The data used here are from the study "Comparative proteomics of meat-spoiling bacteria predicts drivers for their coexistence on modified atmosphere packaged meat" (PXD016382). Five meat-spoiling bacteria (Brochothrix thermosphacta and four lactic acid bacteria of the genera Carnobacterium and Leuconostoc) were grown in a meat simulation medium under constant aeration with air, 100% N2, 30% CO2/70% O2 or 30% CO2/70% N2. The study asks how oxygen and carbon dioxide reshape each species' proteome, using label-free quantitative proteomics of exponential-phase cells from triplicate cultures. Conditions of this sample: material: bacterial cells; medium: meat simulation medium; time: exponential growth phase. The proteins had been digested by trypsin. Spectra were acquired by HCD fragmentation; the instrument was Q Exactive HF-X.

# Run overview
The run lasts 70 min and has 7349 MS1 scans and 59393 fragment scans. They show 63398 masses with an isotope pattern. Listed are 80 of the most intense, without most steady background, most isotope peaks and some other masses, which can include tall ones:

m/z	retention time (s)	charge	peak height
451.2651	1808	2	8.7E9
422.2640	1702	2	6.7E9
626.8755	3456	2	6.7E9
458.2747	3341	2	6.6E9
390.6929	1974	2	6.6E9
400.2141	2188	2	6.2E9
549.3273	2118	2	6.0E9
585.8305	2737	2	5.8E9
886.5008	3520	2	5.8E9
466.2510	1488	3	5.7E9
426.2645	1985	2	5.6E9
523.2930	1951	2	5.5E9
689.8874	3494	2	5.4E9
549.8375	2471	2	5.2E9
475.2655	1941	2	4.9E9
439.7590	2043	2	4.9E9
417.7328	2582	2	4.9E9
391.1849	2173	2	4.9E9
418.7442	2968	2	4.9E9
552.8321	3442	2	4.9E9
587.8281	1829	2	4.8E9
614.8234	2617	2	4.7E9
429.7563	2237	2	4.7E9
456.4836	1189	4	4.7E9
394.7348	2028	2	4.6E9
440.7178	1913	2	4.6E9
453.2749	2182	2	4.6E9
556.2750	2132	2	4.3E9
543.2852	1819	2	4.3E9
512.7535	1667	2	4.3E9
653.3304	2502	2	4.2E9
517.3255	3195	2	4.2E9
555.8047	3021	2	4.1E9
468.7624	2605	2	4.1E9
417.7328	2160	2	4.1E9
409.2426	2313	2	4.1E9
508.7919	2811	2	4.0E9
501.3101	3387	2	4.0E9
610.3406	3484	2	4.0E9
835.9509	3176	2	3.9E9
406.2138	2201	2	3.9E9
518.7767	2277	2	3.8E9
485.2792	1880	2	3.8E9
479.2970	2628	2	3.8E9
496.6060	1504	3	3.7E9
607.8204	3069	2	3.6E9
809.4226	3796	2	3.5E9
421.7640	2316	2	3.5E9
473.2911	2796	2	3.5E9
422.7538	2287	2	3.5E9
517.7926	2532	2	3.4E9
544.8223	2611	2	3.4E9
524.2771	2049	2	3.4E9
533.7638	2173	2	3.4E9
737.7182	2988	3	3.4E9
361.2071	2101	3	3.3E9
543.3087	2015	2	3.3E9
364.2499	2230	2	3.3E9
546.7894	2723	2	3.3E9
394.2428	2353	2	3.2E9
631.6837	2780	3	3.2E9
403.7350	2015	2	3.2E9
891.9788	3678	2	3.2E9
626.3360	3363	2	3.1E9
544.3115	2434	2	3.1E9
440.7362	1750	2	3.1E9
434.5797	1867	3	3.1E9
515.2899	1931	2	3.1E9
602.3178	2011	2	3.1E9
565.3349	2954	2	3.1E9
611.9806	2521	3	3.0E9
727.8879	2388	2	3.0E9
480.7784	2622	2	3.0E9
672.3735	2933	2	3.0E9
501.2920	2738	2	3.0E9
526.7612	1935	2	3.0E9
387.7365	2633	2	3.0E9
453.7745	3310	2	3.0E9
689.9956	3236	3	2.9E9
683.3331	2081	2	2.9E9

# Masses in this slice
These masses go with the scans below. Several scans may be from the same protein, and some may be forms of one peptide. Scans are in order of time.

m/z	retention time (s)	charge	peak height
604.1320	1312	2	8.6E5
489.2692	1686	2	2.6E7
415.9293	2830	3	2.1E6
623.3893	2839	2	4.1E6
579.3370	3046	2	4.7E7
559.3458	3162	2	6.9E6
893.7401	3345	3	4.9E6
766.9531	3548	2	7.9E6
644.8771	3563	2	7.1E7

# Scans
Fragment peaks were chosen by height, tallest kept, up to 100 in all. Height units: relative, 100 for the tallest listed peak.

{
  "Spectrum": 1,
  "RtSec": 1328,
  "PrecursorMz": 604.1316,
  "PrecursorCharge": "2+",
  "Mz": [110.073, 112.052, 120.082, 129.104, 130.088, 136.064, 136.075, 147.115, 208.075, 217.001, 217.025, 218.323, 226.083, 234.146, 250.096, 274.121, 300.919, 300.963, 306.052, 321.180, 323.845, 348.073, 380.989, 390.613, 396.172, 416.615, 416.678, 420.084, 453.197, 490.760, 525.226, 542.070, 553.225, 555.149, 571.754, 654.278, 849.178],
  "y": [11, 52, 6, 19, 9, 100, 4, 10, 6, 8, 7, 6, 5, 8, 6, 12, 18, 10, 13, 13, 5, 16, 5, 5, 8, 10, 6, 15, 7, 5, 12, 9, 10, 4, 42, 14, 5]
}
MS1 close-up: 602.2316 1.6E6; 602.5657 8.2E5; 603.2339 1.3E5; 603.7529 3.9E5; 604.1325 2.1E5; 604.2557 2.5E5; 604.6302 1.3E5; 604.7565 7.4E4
Best match: unknown

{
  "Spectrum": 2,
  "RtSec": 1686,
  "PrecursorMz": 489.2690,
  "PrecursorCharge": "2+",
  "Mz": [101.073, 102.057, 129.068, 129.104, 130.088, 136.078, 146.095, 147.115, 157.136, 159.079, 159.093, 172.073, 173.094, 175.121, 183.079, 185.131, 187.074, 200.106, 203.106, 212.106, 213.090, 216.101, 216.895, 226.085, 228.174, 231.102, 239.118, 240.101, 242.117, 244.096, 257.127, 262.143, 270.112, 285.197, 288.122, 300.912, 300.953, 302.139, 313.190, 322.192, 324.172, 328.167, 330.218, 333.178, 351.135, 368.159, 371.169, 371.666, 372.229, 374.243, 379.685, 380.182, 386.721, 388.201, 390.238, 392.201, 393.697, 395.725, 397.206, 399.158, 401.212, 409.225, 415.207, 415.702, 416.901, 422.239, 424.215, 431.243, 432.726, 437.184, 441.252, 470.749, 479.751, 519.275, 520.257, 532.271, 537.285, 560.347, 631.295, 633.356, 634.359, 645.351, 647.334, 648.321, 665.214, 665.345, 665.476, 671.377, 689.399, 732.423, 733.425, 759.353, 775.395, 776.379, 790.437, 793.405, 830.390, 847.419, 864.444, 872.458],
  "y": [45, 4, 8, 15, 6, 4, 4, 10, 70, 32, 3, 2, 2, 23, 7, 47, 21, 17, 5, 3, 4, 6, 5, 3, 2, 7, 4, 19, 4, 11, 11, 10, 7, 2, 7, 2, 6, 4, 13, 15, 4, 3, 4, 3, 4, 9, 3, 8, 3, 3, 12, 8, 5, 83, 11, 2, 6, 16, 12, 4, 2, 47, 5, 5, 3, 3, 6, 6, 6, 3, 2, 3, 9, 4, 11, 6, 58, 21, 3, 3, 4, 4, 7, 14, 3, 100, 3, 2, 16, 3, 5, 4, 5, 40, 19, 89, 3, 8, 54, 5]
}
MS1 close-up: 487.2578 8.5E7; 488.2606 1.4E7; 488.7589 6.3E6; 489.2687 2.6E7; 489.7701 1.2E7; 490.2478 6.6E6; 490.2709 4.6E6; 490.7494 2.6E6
Best match: LAQQQSFR
Reliability: firm
Protein: Esterase family protein (C122C_1821, A0A9Q3SY55)
Peak identities:
101.07,immonium Q
157.14,a2+
175.12,y1+
185.13,b2+
200.11,internal AQ
216.10,internal QS
257.13,internal QQ
285.20,a3+
313.19,b3+
322.19,y2+
324.17,y5-H2O++
328.17,internal AQQ
333.18,y5++
388.20,y6-H2O++
392.20,y3-NH3+
397.21,y6++
409.23,y3+
424.22,y7-NH3++
432.73,y7++
441.25,b4+
519.28,y4-H2O+
520.26,y4-NH3+
537.29,y4+
647.33,y5-H2O+
648.32,y5-NH3+
665.35,y5+
775.40,y6-H2O+
776.38,y6-NH3+
793.41,y6+
847.42,y7-NH3+
864.44,y7+

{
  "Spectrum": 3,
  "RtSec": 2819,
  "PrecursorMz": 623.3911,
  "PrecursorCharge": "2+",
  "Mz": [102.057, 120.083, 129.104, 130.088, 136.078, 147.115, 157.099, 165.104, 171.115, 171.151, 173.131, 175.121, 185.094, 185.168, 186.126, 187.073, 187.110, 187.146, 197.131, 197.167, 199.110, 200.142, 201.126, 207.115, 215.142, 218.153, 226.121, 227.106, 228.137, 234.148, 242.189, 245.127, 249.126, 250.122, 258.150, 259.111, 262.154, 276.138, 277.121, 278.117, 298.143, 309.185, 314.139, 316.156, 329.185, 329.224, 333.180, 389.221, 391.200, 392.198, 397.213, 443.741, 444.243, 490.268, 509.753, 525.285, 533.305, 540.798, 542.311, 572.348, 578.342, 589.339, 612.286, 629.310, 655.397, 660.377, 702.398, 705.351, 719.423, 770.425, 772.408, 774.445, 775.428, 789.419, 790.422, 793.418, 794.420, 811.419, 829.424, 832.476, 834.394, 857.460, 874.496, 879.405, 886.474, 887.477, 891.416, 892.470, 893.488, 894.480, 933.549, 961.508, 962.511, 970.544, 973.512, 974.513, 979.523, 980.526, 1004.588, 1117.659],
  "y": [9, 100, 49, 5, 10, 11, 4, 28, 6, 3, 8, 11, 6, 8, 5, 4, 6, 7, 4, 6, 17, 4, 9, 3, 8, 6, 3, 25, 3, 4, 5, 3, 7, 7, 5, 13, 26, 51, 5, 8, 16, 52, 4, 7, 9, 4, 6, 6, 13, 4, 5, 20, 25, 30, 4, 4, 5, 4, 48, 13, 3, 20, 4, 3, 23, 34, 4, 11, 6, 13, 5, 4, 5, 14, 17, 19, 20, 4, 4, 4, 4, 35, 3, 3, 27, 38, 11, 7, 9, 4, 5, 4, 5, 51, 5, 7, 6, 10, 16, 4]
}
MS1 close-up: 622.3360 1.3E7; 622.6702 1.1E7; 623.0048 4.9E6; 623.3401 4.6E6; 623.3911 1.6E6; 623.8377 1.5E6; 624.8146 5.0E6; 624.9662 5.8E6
Best match: KIATLFPQISK
Reliability: good
Protein: Esterase family protein (C122C_1821, A0A9Q3SY55)
Peak identities:
120.08,immonium F
129.10,y1-H2O+
130.09,y1-NH3+
147.12,y1+
234.15,y2+
242.19,b2+
329.22,y3-H2O+
572.35,y5+
702.40,y6-NH3+
719.42,y6+
933.55,y8+
1004.59,y9+
Another precursor seems to contribute: KISTFTDVSPEAVVESR (3+), giving y1+ 175.12, y2+ 262.15, y3+ 391.20, y4+ 490.27, y5+ 589.34, y6+ 660.38, y7+ 789.42, b7+ 793.42, y8+ 886.47, y9+ 973.51, b9+ 979.52

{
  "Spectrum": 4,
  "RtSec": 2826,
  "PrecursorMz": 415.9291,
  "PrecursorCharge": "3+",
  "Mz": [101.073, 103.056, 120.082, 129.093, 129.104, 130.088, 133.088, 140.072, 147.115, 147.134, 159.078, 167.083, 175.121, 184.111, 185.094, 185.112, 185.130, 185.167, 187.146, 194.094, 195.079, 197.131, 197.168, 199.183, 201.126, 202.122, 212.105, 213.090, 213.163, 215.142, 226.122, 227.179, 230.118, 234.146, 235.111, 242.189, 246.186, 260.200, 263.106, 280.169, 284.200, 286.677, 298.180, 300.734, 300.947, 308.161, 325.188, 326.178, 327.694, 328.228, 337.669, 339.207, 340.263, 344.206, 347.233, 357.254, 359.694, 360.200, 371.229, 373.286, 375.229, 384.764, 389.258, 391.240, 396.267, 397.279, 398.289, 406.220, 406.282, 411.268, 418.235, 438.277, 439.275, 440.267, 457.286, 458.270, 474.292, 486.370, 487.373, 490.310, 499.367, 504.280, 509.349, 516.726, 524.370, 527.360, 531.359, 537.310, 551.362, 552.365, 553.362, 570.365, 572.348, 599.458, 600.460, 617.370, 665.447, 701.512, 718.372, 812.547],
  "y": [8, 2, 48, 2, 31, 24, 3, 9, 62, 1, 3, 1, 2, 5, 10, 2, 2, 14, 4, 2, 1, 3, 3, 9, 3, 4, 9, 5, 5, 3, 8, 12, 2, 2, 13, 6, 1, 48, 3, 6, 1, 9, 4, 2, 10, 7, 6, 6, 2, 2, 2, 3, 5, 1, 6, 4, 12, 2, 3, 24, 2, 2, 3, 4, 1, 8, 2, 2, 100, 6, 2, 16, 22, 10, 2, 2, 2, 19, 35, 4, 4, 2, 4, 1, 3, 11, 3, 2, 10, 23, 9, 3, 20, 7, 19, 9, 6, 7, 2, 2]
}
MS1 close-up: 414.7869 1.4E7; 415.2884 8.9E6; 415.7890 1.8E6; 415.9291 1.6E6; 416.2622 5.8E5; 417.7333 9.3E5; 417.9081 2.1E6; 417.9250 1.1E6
The same neutral mass as scan 3, at another charge and at about the same time. Recurring here: that scan's b2+, y1+, y2+ and y5+.
Best match: KIATLFPQISK
Reliability: firm
Protein: Esterase family protein (C122C_1821, A0A9Q3SY55)
Peak identities:
101.07,immonium Q
120.08,immonium F
129.10,y1-H2O+
130.09,y1-NH3+
147.12,y1+
234.15,y2+
242.19,b2+
286.68,y5++
339.21,internal PQI
347.23,y3+
396.27,b4-H2O+
457.29,y4-H2O+
458.27,y4-NH3+
499.37,a5+
509.35,b5-H2O+
527.36,b5+
572.35,y5+

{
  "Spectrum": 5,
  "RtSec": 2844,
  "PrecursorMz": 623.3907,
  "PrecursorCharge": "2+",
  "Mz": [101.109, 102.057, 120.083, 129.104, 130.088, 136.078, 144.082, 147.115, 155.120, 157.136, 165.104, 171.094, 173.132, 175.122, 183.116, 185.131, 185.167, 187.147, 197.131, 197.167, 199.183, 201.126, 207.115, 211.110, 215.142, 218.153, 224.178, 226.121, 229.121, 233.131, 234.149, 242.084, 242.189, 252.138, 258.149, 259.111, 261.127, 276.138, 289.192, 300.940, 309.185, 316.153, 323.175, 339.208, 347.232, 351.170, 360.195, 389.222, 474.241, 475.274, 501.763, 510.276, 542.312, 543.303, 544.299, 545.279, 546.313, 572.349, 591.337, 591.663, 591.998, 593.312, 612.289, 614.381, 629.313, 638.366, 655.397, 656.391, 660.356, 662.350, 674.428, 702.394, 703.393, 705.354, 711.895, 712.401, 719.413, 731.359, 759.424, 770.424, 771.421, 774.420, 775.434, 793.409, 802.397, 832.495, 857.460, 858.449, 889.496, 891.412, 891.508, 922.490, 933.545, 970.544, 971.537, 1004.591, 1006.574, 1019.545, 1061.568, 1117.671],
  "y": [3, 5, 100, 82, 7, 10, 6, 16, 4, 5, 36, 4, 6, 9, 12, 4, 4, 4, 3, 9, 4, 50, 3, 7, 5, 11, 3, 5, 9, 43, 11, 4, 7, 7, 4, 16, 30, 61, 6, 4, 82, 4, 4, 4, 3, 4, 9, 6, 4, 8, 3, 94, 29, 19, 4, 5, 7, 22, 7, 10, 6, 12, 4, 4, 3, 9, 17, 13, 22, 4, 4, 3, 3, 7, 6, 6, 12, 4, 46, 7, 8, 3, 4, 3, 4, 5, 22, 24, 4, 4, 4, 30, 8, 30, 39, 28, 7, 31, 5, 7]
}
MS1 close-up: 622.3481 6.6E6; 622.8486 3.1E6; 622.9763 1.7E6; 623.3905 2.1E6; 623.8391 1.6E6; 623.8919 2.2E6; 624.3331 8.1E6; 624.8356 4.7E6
Same precursor as scan 3 and at about the same time. The peaks in common include scan 3's b2+, y1+, y2+, y5+, y6+, y8+ and y9+.
Best match: KIATLFPQISK
Reliability: firm
Protein: Esterase family protein (C122C_1821, A0A9Q3SY55)
Peak identities:
101.11,a1+
120.08,immonium F
129.10,y1-H2O+
130.09,y1-NH3+
147.12,y1+
224.18,b2-H2O+
234.15,y2+
242.19,b2+
347.23,y3+
572.35,y5+
614.38,precursor-H2O++
674.43,b6+
702.39,y6-NH3+
719.41,y6+
832.50,y7+
933.55,y8+
1004.59,y9+
1117.67,y10+
Another precursor seems to contribute: EVPYVNAWAAK (2+), giving y2+ 218.15, b2+ 229.12, y3+ 289.19, y4+ 475.27, y6+ 660.36, y7+ 759.42, y8+ 922.49, y9+ 1019.55

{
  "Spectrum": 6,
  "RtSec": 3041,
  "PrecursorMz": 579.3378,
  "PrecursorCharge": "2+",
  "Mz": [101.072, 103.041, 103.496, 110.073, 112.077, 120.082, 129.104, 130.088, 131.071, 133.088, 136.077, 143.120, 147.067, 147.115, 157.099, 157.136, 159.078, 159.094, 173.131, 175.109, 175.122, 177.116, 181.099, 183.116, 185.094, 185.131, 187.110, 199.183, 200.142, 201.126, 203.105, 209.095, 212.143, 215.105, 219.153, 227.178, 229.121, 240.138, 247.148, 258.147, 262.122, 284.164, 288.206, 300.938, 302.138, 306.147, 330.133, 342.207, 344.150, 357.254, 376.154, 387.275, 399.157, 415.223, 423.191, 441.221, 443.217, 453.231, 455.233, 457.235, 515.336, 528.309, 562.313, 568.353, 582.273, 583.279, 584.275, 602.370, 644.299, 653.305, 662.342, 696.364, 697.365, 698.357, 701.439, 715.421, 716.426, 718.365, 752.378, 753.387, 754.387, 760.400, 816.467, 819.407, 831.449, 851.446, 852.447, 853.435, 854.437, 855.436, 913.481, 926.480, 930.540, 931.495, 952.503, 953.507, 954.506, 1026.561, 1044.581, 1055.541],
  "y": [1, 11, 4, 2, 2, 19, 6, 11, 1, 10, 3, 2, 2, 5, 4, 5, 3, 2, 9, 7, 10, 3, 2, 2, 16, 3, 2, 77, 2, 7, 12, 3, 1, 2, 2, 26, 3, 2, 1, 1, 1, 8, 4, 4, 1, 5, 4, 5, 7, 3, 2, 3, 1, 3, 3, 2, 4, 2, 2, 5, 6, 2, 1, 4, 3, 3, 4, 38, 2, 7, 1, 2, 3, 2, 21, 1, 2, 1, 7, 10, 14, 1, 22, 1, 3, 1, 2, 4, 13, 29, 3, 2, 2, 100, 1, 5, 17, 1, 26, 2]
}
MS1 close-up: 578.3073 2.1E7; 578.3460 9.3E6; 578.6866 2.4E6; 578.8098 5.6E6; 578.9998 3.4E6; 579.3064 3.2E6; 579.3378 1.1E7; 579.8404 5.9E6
Best match: ILDDVSQVLR
Reliability: firm
Protein: Cation transporter (C122C_0768, A0A9Q3XVS3)
Peak identities:
101.07,immonium Q
175.12,y1+
187.11,internal VS
199.18,a2+
201.13,internal LD-CO
215.11,internal DV
227.18,b2+
229.12,internal LD
288.21,y2+
302.14,internal DVS
330.13,internal DDV
342.21,b3+
344.15,internal LDD
387.28,y3+
443.22,internal LDDV
457.24,b4+
515.34,y4+
602.37,y5+
701.44,y6+
753.39,b7-H2O+
816.47,y7+
853.44,b8-NH3+
913.48,y8-H2O+
931.50,y8+
1026.56,y9-H2O+
1044.58,y9+
Another precursor seems to contribute: TGFVVPDYMK (2+), giving y1+ 147.12, b2+ 159.08, b3+ 306.15, y3+ 441.22, y5+ 653.31, y6+ 752.38, y7+ 851.45, y9+ 1055.54

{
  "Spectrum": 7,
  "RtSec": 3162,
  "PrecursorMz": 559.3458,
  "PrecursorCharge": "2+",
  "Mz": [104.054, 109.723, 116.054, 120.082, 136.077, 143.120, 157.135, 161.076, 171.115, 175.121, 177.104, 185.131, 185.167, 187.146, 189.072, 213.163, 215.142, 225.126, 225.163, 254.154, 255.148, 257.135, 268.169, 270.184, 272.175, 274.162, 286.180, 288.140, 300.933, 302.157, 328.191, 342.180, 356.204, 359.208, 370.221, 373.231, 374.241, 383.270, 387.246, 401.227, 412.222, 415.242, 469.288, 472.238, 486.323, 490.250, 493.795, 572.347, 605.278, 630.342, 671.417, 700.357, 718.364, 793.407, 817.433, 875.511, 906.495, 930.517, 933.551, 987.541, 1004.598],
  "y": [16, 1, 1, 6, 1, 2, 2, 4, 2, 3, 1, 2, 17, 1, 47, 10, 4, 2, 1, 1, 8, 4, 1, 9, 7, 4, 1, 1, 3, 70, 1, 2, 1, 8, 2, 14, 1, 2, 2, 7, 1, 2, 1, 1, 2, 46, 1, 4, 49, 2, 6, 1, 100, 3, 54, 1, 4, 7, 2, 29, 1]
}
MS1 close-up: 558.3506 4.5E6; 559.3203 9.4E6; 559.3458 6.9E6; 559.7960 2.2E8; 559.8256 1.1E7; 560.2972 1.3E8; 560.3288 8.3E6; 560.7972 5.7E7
Best match: IATLFPQISK
Reliability: fair
Protein: Esterase family protein (C122C_1821, A0A9Q3SY55), if the peptide is right
Peak identities:
120.08,immonium F
157.14,a2+
185.13,b2+
268.17,b3-H2O+
286.18,b3+
493.80,y9-H2O++
572.35,y5+
933.55,y8+
987.54,y9-NH3+

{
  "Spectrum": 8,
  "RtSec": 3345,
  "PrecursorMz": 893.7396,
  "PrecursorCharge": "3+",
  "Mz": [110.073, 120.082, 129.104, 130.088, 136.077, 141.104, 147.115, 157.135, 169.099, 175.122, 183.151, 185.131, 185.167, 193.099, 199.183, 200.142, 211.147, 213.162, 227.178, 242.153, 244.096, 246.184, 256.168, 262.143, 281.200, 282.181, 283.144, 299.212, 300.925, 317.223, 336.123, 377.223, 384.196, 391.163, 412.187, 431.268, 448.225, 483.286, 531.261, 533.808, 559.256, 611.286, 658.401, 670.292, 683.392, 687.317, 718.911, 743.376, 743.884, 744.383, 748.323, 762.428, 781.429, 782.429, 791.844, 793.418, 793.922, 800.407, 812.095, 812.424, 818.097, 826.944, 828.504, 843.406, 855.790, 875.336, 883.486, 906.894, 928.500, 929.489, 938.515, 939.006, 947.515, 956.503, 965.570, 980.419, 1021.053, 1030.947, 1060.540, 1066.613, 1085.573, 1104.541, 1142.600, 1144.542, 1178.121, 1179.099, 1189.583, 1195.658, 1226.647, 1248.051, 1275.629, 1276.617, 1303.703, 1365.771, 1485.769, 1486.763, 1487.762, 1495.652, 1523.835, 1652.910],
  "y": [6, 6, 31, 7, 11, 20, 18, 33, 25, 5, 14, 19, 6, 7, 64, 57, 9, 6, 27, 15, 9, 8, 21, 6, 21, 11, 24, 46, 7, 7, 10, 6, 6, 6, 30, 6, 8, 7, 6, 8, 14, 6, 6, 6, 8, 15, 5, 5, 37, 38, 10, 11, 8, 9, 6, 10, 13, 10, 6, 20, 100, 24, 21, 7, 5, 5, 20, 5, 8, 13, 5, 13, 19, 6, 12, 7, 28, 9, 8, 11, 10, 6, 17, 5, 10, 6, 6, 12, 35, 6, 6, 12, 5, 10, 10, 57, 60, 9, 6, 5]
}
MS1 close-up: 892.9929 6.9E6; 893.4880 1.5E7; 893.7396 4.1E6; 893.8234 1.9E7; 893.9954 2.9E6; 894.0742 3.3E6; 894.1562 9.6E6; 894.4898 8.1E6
Best match: ALGYDVTFETSPGEHDWYYWDK
Reliability: good
Protein: Esterase family protein (C122C_1821, A0A9Q3SY55)
Peak identities:
110.07,immonium H
120.08,immonium F
129.10,y1-H2O+
130.09,y1-NH3+
136.08,immonium Y
147.12,y1+
157.14,a2+
185.13,b2+
242.15,b3+
262.14,y2+
448.23,y3+
611.29,y4+
748.32,y11++
791.84,y12++
906.89,y14++
980.42,y15++
1030.95,y16++
1248.05,y20++
1495.65,y11+
Another precursor seems to contribute: AKVPLSEMFGYATTLR (2+), giving y1+ 175.12, b2+ 200.14, b3+ 299.21, y7+ 781.43, y8+ 928.50, y13+ 1485.77

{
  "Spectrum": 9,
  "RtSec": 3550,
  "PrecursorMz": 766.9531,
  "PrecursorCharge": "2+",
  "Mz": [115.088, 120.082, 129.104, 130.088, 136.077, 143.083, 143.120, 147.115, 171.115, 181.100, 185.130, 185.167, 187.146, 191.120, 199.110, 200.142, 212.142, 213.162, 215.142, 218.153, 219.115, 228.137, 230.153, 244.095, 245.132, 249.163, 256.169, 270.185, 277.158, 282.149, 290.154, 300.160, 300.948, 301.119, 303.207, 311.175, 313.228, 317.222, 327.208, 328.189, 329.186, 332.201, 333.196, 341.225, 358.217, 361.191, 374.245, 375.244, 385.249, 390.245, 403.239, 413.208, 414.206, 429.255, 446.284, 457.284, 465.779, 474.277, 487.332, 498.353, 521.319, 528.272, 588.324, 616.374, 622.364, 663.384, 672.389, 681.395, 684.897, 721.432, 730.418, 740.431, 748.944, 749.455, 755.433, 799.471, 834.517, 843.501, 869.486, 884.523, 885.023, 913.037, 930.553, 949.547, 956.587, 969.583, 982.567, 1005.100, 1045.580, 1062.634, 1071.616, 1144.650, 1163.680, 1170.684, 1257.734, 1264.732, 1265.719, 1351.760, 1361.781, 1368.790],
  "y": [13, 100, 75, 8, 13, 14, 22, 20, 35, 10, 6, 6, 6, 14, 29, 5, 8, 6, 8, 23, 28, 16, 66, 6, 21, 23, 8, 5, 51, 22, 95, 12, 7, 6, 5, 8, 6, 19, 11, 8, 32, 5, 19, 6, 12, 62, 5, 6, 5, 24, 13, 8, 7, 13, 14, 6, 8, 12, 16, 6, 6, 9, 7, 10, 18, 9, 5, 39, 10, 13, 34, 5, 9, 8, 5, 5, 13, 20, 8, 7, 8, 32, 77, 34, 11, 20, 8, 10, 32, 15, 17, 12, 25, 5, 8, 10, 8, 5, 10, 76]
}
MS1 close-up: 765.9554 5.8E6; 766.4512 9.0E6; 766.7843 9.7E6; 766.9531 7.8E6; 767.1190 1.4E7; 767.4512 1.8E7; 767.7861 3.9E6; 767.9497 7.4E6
Best match: AVPTTIDLVTFAGVK as its M+1 isotope
Reliability: firm
Protein: Uncharacterized protein (C122C_0849, A0A9Q3XTE3)
Peak identities:
120.08,immonium F
129.10,y1-H2O+
130.09,y1-NH3+
143.12,a2+
147.12,y1+
171.12,b2+
228.14,internal AGV
282.15,internal PTT-H2O
300.16,internal PTT
303.21,y3+
328.19,internal DLV
374.25,y4+
521.32,y5+
528.27,internal PTTID
622.36,y6+
672.39,y13-H2O++
681.40,y13++
721.43,y7+
834.52,y8+
949.55,y9+
1062.63,y10+
1163.68,y11+
1264.73,y12+
1361.78,y13+

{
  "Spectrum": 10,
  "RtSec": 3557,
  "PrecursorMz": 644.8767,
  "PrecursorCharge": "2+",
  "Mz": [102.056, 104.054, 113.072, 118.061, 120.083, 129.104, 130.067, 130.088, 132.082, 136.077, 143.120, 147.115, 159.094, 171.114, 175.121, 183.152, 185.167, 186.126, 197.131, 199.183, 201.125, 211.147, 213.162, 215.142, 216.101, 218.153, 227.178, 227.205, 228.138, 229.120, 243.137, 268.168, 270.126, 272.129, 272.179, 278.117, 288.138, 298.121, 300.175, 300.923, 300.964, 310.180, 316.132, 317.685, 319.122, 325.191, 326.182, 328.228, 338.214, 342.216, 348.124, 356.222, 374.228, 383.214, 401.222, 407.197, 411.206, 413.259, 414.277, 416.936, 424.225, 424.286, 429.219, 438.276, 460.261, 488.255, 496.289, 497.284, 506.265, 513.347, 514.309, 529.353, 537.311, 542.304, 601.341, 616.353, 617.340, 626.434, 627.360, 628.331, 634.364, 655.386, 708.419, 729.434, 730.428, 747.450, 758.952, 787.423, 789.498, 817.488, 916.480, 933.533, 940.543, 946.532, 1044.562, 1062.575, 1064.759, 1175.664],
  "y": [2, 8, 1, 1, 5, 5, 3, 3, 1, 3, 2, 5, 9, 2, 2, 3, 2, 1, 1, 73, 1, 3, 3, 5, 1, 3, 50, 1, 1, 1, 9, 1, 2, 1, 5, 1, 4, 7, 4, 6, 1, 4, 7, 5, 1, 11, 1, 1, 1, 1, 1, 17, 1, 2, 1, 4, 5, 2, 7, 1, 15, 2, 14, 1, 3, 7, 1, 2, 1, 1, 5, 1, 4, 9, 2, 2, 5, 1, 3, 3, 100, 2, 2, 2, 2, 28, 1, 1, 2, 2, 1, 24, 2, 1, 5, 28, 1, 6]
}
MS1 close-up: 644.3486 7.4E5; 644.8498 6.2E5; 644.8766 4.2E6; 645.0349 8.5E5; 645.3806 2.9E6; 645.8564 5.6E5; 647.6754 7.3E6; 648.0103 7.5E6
Best match: ILEWLPINYK
Reliability: firm
Protein: Esterase family protein (C122C_1821, A0A9Q3SY55)
Peak identities:
102.06,immonium E
129.10,y1-H2O+
130.09,y1-NH3+
136.08,immonium Y
147.12,y1+
159.09,immonium W
183.15,internal LP-CO
199.18,a2+
211.15,internal LP
215.14,internal LE-CO
227.18,b2+
228.14,internal IN
243.14,internal LE
272.18,internal WL-CO
278.12,internal NY
288.14,internal EW-CO
298.12,internal EW-H2O
300.18,internal WL
310.18,y2+
316.13,internal EW
317.69,y5++
325.19,internal PIN
328.23,a3+
338.21,b3-H2O+
356.22,b3+
374.23,y6++
407.20,y3-NH3+
411.21,internal LEW-H2O
424.23,y3+
429.22,internal LEW
438.28,internal LPIN
488.26,internal PINY
514.31,a4+
537.31,y4+
542.30,b4+
617.34,y5-NH3+
634.36,y5+
655.39,b5+
730.43,y6-NH3+
747.45,y6+
933.53,y7+
1044.56,y8-H2O+
1062.58,y8+
1175.66,y9+

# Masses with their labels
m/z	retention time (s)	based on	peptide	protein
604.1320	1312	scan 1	unlabelled	-
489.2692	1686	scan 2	LAQQQSFR	Esterase family protein (A0A9Q3SY55)
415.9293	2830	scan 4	KIATLFPQISK	Esterase family protein (A0A9Q3SY55)
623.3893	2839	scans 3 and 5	KIATLFPQISK	Esterase family protein (A0A9Q3SY55)
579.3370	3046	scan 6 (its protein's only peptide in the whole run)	ILDDVSQVLR	Cation transporter (A0A9Q3XVS3) (rests on one peptide)
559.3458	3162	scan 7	IATLFPQISK (uncertain)	Esterase family protein (A0A9Q3SY55), if the peptide is right
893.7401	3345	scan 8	ALGYDVTFETSPGEHDWYYWDK	Esterase family protein (A0A9Q3SY55)
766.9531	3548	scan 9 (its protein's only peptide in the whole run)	AVPTTIDLVTFAGVK as its M+1 isotope	Uncharacterized protein (A0A9Q3XTE3) (rests on one peptide)
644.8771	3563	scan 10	ILEWLPINYK	Esterase family protein (A0A9Q3SY55)

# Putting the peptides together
- Scans 2, 3, 4, 5, 8 and 10: 4 peptides of Esterase family protein (C122C_1821, A0A9Q3SY55). These scans cover residues 104-114, 189-196, 226-247 and 252-261 of its 267 residues. Scan 7 may belong here too.